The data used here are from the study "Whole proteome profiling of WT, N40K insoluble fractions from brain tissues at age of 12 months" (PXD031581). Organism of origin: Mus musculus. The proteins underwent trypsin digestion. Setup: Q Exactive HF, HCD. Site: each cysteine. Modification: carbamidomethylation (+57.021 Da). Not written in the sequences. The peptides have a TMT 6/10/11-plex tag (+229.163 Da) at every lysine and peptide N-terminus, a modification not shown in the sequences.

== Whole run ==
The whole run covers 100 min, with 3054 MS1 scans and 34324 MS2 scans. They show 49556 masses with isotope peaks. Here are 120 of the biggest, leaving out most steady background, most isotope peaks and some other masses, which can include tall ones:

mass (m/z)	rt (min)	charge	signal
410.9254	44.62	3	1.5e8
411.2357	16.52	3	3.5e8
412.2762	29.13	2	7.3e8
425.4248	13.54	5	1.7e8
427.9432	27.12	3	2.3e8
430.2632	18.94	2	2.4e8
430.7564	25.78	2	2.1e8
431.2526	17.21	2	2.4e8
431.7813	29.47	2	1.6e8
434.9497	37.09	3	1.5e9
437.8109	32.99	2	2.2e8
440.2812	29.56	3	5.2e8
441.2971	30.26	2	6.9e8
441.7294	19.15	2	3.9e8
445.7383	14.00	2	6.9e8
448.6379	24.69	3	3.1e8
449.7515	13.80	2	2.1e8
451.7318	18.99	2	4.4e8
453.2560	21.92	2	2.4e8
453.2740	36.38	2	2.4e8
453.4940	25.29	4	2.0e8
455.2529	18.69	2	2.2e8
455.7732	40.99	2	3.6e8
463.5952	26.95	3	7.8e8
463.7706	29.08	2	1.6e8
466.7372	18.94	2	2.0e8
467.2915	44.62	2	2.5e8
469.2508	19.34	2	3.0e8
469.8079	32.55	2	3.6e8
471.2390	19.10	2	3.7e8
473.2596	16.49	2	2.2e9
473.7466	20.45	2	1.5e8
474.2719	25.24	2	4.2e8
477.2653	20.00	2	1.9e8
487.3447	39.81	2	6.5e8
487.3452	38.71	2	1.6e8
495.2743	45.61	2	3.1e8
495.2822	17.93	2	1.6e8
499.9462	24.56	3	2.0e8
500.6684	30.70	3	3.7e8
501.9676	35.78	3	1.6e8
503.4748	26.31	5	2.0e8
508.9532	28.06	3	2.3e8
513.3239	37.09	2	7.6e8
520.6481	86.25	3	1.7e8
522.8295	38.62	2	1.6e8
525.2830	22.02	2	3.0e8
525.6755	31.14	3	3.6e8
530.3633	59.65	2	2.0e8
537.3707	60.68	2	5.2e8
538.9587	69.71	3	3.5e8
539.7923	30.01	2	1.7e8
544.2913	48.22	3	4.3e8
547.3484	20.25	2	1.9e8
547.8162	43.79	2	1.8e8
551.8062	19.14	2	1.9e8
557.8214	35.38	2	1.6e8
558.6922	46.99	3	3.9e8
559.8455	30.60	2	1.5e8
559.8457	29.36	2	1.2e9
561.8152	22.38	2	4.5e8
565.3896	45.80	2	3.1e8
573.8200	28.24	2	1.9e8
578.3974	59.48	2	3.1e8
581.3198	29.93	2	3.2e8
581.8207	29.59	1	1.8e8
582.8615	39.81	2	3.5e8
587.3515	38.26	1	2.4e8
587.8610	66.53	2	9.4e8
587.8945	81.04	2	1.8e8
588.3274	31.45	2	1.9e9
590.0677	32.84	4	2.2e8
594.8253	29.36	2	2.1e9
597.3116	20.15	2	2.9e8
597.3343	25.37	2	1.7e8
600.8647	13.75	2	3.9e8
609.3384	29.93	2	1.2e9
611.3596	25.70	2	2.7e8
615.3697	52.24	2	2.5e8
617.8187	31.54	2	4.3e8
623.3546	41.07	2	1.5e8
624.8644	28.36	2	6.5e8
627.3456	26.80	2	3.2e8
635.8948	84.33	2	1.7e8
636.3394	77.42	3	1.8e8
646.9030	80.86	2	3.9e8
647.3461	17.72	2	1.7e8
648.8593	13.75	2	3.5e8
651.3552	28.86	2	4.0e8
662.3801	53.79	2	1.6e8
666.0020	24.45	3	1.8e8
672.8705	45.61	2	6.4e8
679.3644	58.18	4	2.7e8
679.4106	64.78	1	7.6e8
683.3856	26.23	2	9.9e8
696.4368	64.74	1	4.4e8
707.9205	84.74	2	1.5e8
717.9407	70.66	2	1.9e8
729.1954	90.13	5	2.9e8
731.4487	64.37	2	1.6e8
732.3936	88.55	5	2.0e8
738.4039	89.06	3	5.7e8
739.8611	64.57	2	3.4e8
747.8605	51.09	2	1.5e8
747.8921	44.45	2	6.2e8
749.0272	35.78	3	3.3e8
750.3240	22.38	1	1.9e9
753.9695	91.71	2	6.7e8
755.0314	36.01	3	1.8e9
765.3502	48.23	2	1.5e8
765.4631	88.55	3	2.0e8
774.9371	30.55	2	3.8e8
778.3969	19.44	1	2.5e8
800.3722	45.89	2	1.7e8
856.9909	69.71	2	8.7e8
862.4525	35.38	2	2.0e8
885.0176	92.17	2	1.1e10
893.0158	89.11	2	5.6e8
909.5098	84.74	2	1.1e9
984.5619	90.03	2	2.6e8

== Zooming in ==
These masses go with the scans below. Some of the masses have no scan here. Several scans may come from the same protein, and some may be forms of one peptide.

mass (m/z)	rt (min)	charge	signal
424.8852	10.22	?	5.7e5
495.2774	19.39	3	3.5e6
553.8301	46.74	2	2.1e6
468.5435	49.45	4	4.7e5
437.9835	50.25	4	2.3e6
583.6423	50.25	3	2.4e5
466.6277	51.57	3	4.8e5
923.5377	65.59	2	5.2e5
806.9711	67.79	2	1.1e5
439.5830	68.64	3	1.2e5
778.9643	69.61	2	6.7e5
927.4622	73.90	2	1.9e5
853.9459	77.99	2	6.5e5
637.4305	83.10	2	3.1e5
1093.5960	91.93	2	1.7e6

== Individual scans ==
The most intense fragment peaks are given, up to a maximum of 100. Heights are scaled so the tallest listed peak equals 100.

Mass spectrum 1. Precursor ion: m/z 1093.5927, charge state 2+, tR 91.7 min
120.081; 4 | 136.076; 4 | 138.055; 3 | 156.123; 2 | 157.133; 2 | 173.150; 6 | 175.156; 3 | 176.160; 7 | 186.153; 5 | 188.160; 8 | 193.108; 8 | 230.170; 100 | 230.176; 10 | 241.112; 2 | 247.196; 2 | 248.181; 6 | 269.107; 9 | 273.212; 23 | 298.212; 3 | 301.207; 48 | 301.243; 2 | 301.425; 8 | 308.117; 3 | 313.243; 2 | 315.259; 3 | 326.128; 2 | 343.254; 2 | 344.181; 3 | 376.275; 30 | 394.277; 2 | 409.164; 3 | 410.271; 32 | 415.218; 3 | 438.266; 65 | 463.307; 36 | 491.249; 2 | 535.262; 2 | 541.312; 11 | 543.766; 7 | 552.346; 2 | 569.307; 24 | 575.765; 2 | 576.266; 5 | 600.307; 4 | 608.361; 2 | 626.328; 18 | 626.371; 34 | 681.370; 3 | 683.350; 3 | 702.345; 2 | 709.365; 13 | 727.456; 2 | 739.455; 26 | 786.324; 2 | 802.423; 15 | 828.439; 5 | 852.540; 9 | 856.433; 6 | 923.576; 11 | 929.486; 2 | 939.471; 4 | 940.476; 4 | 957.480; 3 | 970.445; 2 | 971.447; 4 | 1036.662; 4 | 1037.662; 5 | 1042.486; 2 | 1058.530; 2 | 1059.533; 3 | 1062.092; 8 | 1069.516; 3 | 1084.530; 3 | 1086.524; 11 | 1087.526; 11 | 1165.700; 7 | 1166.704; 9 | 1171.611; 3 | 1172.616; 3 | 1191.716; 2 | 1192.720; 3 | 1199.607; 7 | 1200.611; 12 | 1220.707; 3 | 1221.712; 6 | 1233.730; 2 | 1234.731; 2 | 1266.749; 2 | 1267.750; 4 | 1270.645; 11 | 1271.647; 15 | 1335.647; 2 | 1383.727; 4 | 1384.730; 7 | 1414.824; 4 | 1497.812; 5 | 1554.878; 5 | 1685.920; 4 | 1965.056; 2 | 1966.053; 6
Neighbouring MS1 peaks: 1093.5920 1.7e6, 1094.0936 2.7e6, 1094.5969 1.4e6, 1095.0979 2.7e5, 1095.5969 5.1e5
Best candidate: AHMGM[Oxidation]FTELAILYSK (high, 99%)
Ion assignments:
- y1, 376.275
- y2, 463.307
- y3, 626.371
- y4, 739.455
- y5, 852.540
- y6, 923.576
- y7, 1036.662
- y8, 1165.700
- y9, 1266.749
- b1, 301.207
- b2, 438.266
- b3, 569.307
- b4, 626.328
- b8++, 575.765
- y3-H2O, 608.361
- b5-CH4SO, 709.365
- b6-CH4SO, 856.433
- b7-CH4SO, 957.480
- b8-CH4SO, 1086.524
- b9-CH4SO, 1199.607
- b10-CH4SO, 1270.645
- b11-CH4SO, 1383.727
- a1, 273.212
- a2, 410.271
- a3, 541.312
- int(HM-CO), 241.112
- int(HM), 269.107
- int(LAI), 298.212
- int(HMG), 326.128
- int(TEL), 344.181
- int(TELA), 415.218
- int(FTEL), 491.249
- immonium F, 120.081
- immonium Y, 136.076
- cleaved tag, 230.170
- y7 iso1, 1037.662
- b8-CH4SO iso1, 1087.526
- y8 iso1, 1166.704
- b10-CH4SO iso1, 1271.647

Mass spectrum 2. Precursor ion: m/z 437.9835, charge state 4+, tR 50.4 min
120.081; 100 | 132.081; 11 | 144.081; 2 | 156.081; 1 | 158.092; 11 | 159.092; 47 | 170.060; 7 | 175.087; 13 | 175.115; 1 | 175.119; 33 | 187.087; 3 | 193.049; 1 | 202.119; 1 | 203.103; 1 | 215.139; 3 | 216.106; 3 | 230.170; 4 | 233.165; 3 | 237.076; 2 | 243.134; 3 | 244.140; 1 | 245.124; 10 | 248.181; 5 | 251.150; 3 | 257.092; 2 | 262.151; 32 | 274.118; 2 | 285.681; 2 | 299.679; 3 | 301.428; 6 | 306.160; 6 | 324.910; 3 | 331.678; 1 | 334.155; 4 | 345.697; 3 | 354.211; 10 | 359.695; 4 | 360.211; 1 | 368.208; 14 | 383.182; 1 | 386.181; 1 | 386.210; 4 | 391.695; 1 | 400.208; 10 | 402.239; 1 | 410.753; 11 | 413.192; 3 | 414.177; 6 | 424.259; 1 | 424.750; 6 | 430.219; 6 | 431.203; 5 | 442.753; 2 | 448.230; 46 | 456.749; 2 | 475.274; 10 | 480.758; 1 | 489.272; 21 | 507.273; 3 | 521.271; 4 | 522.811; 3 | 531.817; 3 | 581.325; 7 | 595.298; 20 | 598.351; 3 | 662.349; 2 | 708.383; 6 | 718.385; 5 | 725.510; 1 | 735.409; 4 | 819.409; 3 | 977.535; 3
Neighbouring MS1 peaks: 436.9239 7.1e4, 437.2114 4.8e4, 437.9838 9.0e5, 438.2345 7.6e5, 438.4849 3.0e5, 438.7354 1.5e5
Best candidate: M[Oxidation]REHLELFWSR (high, 99%)
Ion assignments:
- y1, 175.119
- y2, 262.151
- y3, 448.230
- y4, 595.298
- y5, 708.383
- b3, 662.349
- b3++, 331.678
- b4++, 400.208
- b5++, 456.749
- b6++, 521.271
- y1-NH3, 158.092
- y2-H2O, 244.140
- y2-NH3, 245.124
- y3-H2O, 430.219
- y3-NH3, 431.203
- y3-NH3++, 216.106
- y6-H2O, 819.409
- b3-CH4SO, 598.351
- b4-CH4SO, 735.409
- b4-NH3++, 391.695
- b6-CH4SO, 977.535
- int(LE-CO), 215.139
- int(LE), 243.134
- int(HL), 251.150
- int(WS), 274.118
- int(FW-CO), 306.160
- int(FW), 334.155
- immonium F, 120.081
- immonium W, 159.092
- cleaved tag, 230.170

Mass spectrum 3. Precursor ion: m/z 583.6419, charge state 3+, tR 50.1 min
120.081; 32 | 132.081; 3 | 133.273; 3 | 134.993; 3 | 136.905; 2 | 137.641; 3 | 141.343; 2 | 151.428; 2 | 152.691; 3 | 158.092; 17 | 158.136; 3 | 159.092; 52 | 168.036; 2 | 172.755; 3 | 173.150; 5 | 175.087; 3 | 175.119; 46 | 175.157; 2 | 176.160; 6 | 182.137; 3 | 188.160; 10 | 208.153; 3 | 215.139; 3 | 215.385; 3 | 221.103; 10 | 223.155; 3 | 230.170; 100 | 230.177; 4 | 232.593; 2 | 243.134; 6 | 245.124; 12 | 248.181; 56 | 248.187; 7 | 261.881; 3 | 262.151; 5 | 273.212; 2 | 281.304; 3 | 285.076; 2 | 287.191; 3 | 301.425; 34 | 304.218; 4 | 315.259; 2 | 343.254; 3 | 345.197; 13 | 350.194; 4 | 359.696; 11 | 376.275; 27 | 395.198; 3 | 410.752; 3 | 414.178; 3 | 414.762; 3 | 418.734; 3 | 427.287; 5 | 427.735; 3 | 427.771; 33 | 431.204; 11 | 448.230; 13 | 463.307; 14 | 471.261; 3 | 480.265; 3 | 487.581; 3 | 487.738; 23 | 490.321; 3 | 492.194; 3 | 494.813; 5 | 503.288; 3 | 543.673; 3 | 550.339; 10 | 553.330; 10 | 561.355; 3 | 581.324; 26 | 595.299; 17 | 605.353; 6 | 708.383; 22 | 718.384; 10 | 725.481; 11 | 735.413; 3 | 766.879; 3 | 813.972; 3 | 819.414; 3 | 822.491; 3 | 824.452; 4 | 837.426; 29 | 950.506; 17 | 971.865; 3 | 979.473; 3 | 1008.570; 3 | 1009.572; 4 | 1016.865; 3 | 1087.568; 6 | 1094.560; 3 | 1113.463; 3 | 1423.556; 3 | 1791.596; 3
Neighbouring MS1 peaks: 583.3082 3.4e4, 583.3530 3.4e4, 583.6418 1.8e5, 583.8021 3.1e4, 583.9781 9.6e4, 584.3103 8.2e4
Same neutral mass as scan 2, at another charge and at about the same time. Recurring here: scan 2's y1, y2, y3, y4 and y5.
Best candidate: M[Oxidation]REHLELFWSR (high, 99%)
Ion assignments:
- y1, 175.119
- y2, 262.151
- y3, 448.230
- y4, 595.299
- y5, 708.383
- y6, 837.426
- y7, 950.506
- y8, 1087.568
- y1-NH3, 158.092
- y2-NH3, 245.124
- y3-NH3, 431.204
- y6-H2O, 819.414
- b4-CH4SO, 735.413
- int(LELF), 503.288
- immonium F, 120.081
- immonium W, 159.092
- cleaved tag, 230.170

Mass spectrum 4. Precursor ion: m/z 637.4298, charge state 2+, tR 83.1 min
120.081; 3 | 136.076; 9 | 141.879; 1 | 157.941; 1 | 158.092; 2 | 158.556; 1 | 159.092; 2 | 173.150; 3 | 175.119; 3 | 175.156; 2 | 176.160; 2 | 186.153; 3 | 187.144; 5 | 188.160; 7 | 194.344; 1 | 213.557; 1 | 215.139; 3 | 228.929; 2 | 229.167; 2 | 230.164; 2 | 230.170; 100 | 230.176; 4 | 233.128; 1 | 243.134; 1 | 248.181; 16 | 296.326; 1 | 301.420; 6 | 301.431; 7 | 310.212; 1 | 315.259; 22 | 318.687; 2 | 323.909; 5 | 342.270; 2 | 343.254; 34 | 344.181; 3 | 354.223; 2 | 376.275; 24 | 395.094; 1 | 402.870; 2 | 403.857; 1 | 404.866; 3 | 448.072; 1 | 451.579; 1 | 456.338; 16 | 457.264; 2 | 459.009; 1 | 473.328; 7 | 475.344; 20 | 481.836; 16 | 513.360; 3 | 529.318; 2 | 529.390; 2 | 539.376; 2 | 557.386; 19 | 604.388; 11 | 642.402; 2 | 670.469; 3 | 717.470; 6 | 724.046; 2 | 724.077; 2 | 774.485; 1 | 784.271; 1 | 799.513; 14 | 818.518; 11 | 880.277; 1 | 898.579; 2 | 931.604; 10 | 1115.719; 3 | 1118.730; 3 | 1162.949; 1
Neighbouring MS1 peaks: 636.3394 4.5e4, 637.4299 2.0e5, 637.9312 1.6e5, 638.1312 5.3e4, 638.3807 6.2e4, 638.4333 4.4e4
Best candidate: ILTIEVK (fairly high, 85%); or LLTLEVK (very low, 15%)
The I/L forms fit the peaks equally well.
Ion assignments, taking the likeliest candidate:
- y1, 376.275
- y2, 475.344
- y3, 604.388
- y4, 717.470
- y5, 818.518
- y6, 931.604
- b1, 343.254
- b2, 456.338
- b3, 557.386
- b4, 670.469
- b5, 799.513
- b6, 898.579
- b3-H2O, 539.376
- a1, 315.259
- a3, 529.390
- int(LT-CO), 187.144
- int(LT), 215.139
- int(IE), 243.134
- int(TIE), 344.181
- int(LTIE), 457.264
- cleaved tag, 230.170

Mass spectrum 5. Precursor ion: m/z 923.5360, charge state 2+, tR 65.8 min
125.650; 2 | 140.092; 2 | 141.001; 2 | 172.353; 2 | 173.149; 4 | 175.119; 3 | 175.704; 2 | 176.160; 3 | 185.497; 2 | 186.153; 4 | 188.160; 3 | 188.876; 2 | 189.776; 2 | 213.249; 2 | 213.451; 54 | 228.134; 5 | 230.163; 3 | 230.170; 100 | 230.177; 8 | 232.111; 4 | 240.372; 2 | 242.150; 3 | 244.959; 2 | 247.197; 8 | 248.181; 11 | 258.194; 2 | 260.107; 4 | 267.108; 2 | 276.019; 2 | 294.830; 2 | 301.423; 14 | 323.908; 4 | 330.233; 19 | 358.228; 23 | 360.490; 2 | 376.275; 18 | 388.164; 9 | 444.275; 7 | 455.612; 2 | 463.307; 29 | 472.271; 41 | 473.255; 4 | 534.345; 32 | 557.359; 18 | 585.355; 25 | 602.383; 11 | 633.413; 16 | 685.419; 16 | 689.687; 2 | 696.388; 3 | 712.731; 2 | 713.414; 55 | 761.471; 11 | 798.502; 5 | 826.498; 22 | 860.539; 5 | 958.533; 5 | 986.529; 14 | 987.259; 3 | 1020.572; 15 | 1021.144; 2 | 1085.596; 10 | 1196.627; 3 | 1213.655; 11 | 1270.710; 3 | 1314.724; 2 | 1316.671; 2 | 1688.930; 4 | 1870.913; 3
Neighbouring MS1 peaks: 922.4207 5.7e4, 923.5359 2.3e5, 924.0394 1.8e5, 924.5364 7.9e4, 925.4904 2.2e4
Best candidate: QNLQICVQVASK (high, 99%)
Ion assignments:
- y1, 376.275
- y2, 463.307
- y3, 534.345
- y4, 633.413
- y5, 761.471
- y6, 860.539
- y7, 1020.572
- b1, 358.228
- b2, 472.271
- b3, 585.355
- b4, 713.414
- b5, 826.498
- b6, 986.529
- b7, 1085.596
- b8, 1213.655
- b4-NH3, 696.388
- b8-NH3, 1196.627
- a1, 330.233
- a2, 444.275
- a3, 557.359
- a4, 685.419
- a5, 798.502
- a6, 958.533
- int(NL), 228.134
- int(CV-CO), 232.111
- int(LQ), 242.150
- int(CV), 260.107
- int(CVQ), 388.164
- cleaved tag, 230.170

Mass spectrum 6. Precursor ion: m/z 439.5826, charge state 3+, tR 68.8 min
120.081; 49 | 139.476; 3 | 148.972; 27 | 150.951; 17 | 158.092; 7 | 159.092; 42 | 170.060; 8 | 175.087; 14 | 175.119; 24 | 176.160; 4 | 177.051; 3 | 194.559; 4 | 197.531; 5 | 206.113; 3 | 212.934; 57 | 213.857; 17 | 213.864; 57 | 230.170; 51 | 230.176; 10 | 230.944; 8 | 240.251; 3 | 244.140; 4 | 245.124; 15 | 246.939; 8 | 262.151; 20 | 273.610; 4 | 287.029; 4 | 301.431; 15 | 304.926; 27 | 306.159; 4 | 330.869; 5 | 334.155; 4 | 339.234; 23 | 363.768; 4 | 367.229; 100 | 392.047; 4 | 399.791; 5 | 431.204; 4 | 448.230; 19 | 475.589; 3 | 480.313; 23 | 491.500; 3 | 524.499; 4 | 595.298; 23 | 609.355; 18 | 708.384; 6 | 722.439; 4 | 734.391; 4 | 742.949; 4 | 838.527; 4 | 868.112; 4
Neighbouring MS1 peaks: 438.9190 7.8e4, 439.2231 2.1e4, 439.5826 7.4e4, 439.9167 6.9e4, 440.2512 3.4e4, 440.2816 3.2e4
Relative to scan 3, this peptide measures about 432.18 Da lighter. Recurring here: that scan's y1, y2, y3, y4 and y5.
Best candidate: HLELFWSR (high, 99%)
Ion assignments:
- y1, 175.119
- y2, 262.151
- y3, 448.230
- y4, 595.298
- y5, 708.384
- b1, 367.229
- b2, 480.313
- b3, 609.355
- b4, 722.439
- y1-NH3, 158.092
- y2-H2O, 244.140
- y2-NH3, 245.124
- y3-NH3, 431.204
- a1, 339.234
- int(FW-CO), 306.159
- int(FW), 334.155
- immonium F, 120.081
- immonium W, 159.092
- cleaved tag, 230.170

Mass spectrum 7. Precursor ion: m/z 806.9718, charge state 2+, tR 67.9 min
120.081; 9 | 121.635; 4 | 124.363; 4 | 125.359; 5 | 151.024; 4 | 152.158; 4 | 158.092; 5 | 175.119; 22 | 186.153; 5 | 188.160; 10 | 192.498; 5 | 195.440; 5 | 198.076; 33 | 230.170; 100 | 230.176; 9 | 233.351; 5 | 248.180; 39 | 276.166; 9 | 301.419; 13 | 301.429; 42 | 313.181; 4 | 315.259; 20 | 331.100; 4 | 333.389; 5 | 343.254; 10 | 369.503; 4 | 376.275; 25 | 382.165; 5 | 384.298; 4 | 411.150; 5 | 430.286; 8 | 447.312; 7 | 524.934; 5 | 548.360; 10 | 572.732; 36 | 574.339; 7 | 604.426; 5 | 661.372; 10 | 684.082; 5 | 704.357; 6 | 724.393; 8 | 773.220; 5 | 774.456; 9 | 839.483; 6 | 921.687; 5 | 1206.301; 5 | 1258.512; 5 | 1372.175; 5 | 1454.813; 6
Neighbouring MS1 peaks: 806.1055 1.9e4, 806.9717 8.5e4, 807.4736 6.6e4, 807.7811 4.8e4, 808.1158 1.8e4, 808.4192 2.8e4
Best candidate: LSGSSLGSFTAK (high, 99%)
Ion assignments:
- y1, 376.275
- y2, 447.312
- y3, 548.360
- y6, 839.483
- b1, 343.254
- b2, 430.286
- b4, 574.339
- b5, 661.372
- b6, 774.456
- a1, 315.259
- immonium F, 120.081
- cleaved tag, 230.170

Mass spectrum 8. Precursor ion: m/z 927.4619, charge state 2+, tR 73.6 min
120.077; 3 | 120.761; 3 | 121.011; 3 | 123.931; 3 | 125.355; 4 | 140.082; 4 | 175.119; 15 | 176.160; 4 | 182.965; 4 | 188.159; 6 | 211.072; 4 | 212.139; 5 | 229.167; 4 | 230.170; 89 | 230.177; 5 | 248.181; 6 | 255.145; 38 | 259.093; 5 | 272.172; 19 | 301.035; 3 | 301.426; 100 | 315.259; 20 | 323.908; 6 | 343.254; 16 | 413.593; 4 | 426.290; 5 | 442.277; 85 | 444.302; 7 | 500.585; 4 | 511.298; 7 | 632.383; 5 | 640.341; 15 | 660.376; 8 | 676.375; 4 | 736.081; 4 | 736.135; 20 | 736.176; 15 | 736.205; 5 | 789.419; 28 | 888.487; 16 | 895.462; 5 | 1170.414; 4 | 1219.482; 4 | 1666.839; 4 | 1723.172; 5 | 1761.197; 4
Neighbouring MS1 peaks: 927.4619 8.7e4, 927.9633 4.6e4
Best candidate: LTSEEVFDM[Oxidation]DGIPR (high, 99%)
Ion assignments:
- y1, 175.119
- y2, 272.172
- y4, 442.277
- b1, 343.254
- b2, 444.302
- b4, 660.376
- b5, 789.419
- b6, 888.487
- y2-NH3, 255.145
- y6-CH4SO, 640.341
- b2-H2O, 426.290
- a1, 315.259
- a4, 632.383
- prec-CH4SO++, 895.462
- int(EE), 259.093
- cleaved tag, 230.170

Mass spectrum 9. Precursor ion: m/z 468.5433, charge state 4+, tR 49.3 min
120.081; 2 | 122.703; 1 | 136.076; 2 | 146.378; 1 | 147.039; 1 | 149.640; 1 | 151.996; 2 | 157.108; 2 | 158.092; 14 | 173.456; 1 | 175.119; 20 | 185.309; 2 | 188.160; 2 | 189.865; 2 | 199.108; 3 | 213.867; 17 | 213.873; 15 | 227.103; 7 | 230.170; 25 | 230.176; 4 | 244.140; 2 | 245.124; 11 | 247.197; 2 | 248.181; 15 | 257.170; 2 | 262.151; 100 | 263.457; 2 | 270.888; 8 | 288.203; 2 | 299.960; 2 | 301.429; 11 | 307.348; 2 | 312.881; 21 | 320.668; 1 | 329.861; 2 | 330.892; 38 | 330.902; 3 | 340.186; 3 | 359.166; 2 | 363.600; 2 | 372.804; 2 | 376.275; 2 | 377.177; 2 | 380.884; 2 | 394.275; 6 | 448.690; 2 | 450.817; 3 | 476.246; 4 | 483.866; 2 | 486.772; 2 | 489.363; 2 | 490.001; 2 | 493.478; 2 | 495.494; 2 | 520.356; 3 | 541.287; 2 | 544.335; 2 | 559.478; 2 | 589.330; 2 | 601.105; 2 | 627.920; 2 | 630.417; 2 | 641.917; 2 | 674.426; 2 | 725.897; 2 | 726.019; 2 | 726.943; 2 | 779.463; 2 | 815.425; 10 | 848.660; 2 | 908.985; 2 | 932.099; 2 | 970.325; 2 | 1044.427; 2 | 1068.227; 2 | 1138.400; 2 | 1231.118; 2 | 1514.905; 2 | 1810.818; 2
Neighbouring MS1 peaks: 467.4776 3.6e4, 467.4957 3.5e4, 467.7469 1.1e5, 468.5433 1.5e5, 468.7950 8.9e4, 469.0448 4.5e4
Best candidate: KLSLRPELVDSR (high, 99%)
Ion assignments:
- y1, 175.119
- y2, 262.151
- y3, 377.177
- y4, 476.246
- y5, 589.330
- y7, 815.425
- b3++, 394.275
- b4++, 450.817
- b7++, 641.917
- y1-H2O, 157.108
- y1-NH3, 158.092
- y2-H2O, 244.140
- y2-NH3, 245.124
- y3-H2O, 359.166
- b5-NH3++, 520.356
- int(PE-CO), 199.108
- int(PE), 227.103
- int(PEL), 340.186
- cleaved tag, 230.170

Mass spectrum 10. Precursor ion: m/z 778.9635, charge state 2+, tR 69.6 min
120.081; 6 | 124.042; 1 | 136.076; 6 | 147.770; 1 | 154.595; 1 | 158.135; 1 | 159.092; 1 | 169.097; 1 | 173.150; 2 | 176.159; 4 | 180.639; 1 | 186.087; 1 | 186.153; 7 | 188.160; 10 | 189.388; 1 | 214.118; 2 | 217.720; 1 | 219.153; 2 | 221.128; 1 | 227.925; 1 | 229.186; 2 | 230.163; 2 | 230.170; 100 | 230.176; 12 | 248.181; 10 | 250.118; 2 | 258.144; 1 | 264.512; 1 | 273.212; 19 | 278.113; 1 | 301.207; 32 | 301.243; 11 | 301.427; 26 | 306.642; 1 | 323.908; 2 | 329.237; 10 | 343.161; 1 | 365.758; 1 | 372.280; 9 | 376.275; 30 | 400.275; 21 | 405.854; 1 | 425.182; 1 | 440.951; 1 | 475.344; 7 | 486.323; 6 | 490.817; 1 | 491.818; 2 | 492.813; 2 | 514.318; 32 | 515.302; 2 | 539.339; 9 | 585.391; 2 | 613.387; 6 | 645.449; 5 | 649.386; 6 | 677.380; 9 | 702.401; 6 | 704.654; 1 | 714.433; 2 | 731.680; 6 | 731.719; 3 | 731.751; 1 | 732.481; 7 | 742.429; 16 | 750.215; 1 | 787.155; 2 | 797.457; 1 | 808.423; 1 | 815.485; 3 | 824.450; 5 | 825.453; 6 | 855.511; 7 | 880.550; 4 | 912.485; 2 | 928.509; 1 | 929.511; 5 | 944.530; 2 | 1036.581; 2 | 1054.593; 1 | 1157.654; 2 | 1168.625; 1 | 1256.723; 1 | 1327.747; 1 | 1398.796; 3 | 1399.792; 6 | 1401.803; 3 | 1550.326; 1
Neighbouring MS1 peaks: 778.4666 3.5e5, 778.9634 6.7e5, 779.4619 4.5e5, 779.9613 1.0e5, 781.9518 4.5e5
Best candidate: VANVELYYK (fairly high, 90%)
Ion assignments:
- y1, 376.275
- y2, 539.339
- y3, 702.401
- y4, 815.485
- y5, 944.530
- b1, 329.237
- b2, 400.275
- b3, 514.318
- b4, 613.387
- b5, 742.429
- b6, 855.511
- a1, 301.243
- a2, 372.280
- a3, 486.323
- a4, 585.391
- a5, 714.433
- int(NVE), 343.161
- immonium Y, 136.076
- cleaved tag, 230.170

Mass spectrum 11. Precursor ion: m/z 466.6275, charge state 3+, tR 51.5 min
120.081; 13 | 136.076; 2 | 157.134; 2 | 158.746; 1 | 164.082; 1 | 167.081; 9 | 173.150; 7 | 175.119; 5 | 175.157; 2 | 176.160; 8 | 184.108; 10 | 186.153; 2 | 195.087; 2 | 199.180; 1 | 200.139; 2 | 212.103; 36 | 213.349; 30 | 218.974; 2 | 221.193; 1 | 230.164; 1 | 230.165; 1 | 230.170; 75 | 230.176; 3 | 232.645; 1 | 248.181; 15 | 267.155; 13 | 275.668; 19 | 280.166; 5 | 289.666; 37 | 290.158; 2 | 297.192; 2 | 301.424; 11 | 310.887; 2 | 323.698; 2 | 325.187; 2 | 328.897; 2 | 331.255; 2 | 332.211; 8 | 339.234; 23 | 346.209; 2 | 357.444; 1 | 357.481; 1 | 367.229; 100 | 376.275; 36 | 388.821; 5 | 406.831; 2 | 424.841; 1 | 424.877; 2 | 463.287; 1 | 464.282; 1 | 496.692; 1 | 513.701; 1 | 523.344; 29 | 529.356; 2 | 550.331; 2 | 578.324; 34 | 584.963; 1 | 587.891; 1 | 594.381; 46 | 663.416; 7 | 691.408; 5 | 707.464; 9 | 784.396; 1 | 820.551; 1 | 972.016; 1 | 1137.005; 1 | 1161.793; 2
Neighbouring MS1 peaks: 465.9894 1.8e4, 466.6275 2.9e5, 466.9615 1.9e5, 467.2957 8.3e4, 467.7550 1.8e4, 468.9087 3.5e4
Best candidate: HPNIIAFK (high, 99%)
Ion assignments:
- y1, 376.275
- y2, 523.344
- y3, 594.381
- y4, 707.464
- y5, 820.551
- b1, 367.229
- b2, 464.282
- b2++, 232.645
- b3, 578.324
- b3++, 289.666
- b4, 691.408
- b4++, 346.209
- a1, 339.234
- a3, 550.331
- a4, 663.416
- int(PN-CO), 184.108
- int(PN), 212.103
- int(PNI), 325.187
- immonium F, 120.081
- cleaved tag, 230.170

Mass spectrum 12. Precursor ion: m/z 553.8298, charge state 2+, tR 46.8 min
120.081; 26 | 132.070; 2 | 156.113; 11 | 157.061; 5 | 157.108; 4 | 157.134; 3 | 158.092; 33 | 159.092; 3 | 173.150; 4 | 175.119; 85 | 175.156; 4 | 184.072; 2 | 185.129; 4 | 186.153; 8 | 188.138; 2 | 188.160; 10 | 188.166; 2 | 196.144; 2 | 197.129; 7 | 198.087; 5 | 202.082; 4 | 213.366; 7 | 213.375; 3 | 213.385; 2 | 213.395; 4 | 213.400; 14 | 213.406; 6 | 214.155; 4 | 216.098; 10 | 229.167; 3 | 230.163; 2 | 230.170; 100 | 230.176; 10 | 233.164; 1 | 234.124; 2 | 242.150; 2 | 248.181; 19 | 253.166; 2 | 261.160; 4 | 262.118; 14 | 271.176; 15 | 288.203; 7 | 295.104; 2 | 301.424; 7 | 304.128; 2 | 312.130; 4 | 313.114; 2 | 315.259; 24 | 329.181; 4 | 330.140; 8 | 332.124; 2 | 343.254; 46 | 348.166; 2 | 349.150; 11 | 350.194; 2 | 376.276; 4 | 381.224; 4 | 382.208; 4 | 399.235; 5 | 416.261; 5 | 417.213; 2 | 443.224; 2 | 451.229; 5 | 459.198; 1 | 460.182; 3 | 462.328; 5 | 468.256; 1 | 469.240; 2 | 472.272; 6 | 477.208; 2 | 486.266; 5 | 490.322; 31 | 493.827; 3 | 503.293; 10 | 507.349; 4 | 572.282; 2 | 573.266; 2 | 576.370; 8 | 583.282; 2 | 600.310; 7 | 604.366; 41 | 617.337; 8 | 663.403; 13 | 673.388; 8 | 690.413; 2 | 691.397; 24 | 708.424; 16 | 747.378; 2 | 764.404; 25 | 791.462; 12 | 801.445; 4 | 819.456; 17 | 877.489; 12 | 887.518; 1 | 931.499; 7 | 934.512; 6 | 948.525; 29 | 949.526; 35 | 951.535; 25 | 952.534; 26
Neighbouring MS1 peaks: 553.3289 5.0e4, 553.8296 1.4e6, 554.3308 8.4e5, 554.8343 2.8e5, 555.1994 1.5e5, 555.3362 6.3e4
Best candidate: LFNSQLR (high, 99%)
Ion assignments:
- y1, 175.119
- y2, 288.203
- y3, 416.261
- y4, 503.293
- y5, 617.337
- y6, 764.404
- b1, 343.254
- b2, 490.322
- b3, 604.366
- b4, 691.397
- b5, 819.456
- y1-H2O, 157.108
- y1-NH3, 158.092
- y2-NH3, 271.176
- y3-NH3, 399.235
- y4-NH3, 486.266
- y5-NH3, 600.310
- y6-NH3, 747.378
- b4-H2O, 673.388
- b5-H2O, 801.445
- a1, 315.259
- a2, 462.328
- a3, 576.370
- a4, 663.403
- a5, 791.462
- int(NS-H2O), 184.072
- int(SQ-H2O), 198.087
- int(NS), 202.082
- int(QL-CO), 214.155
- int(SQ), 216.098
- int(FN-CO), 234.124
- int(QL), 242.150
- int(FN), 262.118
- int(NSQ-H2O), 312.130
- int(SQL), 329.181
- int(NSQ), 330.140
- int(FNS), 349.150
- int(NSQL), 443.224
- int(FNSQ), 477.208
- immonium F, 120.081
- cleaved tag, 230.170

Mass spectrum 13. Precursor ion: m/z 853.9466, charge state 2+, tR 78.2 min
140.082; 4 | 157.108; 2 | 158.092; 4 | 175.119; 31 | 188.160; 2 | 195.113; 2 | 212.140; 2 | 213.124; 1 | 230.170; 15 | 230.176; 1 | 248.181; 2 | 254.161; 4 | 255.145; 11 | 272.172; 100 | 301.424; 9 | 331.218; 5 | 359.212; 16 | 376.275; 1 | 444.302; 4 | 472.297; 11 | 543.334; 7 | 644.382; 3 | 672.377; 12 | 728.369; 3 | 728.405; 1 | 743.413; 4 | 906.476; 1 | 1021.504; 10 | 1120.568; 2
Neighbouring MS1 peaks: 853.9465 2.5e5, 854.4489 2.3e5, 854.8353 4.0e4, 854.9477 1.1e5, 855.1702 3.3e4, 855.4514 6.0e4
Best candidate: EIAEAYDVLSDPR (high, 99%)
Ion assignments:
- y1, 175.119
- y2, 272.172
- b1, 359.212
- b2, 472.297
- b3, 543.334
- b4, 672.377
- b5, 743.413
- b6, 906.476
- b7, 1021.504
- b8, 1120.568
- y1-H2O, 157.108
- y1-NH3, 158.092
- y2-H2O, 254.161
- y2-NH3, 255.145
- a1, 331.218
- a2, 444.302
- a4, 644.382
- cleaved tag, 230.170

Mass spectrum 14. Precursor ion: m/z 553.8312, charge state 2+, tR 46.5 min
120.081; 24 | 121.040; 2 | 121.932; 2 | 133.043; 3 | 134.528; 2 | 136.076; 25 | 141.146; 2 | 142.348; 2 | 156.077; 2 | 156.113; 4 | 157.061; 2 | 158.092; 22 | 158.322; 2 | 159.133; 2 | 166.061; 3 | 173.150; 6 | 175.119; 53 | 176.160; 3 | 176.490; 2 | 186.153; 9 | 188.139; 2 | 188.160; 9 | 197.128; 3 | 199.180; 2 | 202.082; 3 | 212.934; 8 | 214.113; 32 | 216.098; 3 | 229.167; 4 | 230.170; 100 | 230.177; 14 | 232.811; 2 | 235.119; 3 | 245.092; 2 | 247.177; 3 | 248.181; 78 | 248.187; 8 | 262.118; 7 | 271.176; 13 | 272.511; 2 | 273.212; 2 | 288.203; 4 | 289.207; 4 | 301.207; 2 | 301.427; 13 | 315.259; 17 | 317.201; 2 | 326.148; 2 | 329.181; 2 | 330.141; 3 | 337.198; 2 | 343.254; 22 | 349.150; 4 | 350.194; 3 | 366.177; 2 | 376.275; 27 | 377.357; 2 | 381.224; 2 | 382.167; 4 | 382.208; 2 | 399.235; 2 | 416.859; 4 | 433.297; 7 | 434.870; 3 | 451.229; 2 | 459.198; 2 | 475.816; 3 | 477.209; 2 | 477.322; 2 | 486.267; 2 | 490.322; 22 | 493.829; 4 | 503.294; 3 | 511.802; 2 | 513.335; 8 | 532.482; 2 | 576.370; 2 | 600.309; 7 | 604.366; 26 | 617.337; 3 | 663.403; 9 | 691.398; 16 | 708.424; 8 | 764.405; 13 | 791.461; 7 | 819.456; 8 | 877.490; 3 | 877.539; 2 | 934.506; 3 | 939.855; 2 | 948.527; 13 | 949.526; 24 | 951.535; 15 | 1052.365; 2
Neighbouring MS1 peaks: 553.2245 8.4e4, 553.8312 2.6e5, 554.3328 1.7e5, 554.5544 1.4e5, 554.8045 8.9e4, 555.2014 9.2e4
The same precursor as scan 12 and at about the same time. Recurring here: scan 12's b3, b4, b5, y1, y2, y4, y5 and y6.
Best candidate: LFNSQLR (high, 99%)
Ion assignments:
- y1, 175.119
- y2, 288.203
- y4, 503.294
- y5, 617.337
- y6, 764.405
- b1, 343.254
- b2, 490.322
- b3, 604.366
- b4, 691.398
- b5, 819.456
- y1-NH3, 158.092
- y2-NH3, 271.176
- y3-NH3, 399.235
- y4-NH3, 486.267
- y5-NH3, 600.309
- a1, 315.259
- a3, 576.370
- a4, 663.403
- a5, 791.461
- int(SQL), 329.181
- int(NSQ), 330.141
- int(FNS), 349.150
- int(FNSQ), 477.209
- immonium F, 120.081
- cleaved tag, 230.170

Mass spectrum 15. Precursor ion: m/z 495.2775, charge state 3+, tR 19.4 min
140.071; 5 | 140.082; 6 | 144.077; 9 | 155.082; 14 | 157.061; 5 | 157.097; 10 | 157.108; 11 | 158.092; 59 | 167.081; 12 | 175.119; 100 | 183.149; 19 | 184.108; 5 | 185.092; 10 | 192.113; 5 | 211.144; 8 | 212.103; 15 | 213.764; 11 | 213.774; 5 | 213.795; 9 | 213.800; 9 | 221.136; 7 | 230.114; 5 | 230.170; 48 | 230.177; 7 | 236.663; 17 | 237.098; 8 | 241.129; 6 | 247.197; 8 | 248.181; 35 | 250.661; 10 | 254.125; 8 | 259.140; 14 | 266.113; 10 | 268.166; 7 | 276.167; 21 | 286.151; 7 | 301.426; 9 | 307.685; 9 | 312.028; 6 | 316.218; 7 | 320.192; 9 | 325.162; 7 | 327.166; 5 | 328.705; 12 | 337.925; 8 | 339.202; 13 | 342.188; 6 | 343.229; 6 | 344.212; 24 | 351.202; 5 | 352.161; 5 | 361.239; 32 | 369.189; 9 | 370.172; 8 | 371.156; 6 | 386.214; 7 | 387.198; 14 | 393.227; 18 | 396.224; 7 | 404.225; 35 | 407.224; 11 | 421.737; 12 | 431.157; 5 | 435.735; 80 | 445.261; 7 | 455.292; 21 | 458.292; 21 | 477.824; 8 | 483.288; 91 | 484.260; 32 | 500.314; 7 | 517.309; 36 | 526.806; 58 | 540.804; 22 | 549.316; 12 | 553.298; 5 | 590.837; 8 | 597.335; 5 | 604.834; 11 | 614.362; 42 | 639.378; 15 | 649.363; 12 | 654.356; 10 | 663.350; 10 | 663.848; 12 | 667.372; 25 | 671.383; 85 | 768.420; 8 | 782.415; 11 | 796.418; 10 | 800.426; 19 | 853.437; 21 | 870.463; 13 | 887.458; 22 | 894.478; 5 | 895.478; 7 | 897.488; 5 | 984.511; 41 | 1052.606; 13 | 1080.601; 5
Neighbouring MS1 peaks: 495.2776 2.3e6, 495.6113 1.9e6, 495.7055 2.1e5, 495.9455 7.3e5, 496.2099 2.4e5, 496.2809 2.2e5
Best candidate: NRPSEGPLQTR (high, 99%)
Ion assignments:
- y1, 175.119
- y2, 276.167
- y3, 404.225
- y4, 517.309
- y5, 614.362
- y5++, 307.685
- y6, 671.383
- y7, 800.426
- y8, 887.458
- y9, 984.511
- b1, 344.212
- b2, 500.314
- b2++, 250.661
- b5++, 407.224
- b6, 870.463
- b6++, 435.735
- b7++, 484.260
- b8, 1080.601
- b8++, 540.804
- b9++, 604.834
- y1-H2O, 157.108
- y1-NH3, 158.092
- y2-NH3, 259.140
- y3-H2O, 386.214
- y3-NH3, 387.198
- y5-NH3, 597.335
- y6-NH3, 654.356
- y7-H2O, 782.415
- b2-NH3, 483.288
- b4-NH3, 667.372
- b5-NH3, 796.418
- b6-NH3, 853.437
- a1, 316.218
- a8, 1052.606
- int(GP), 155.082
- int(PS-CO), 157.097
- int(PS-H2O), 167.081
- int(PL-CO), 183.149
- int(PS), 185.092
- int(PL), 211.144
- int(QT-H2O), 212.103
- int(QT), 230.114
- int(GPL), 268.166
- int(PLQ), 339.202
- int(PSEG), 371.156
- int(GPLQ), 396.224
- cleaved tag, 230.170

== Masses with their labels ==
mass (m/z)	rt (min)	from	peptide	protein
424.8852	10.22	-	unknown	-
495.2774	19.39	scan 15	NRPSEGPLQTR	Cltc
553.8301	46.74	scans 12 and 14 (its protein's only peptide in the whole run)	LFNSQLR	Dlgap1 (rests on one peptide)
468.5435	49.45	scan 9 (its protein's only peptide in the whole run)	KLSLRPELVDSR	Slc25a44 (rests on one peptide)
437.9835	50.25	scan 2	M[Oxidation]REHLELFWSR	Cltc
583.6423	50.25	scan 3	M[Oxidation]REHLELFWSR	Cltc
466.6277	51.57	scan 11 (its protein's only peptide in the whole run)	HPNIIAFK	Map3k13 (rests on one peptide)
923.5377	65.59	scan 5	QNLQICVQVASK	Cltc
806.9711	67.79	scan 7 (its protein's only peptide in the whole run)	LSGSSLGSFTAK	Rnf213 (rests on one peptide)
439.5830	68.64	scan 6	HLELFWSR	Cltc
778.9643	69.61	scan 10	VANVELYYK	Cltc
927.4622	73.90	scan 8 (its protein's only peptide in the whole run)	LTSEEVFDM[Oxidation]DGIPR	Ppp3cb (rests on one peptide)
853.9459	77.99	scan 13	EIAEAYDVLSDPR	Dnajb1
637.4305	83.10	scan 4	ILTIEVK	Dnajb1 (or a close relative)
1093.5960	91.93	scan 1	AHMGM[Oxidation]FTELAILYSK	Cltc

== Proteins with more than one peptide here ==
- Scans 1, 2, 3, 5, 6, 10 and 15: 6 peptides of Clathrin heavy chain 1 (Cltc, Q68FD5). These scans cover residues 573-583, 677-688, 1312-1326, 1332-1342 and 1398-1406 of its 1675 residues.
- Scans 4 and 13: 2 peptides of DnaJ homolog subfamily B member 1 (Dnajb1, Q9QYJ3). These scans cover residues 47-59 and 203-209 of its 340 residues. 1 of the peptides could also come from a close relative.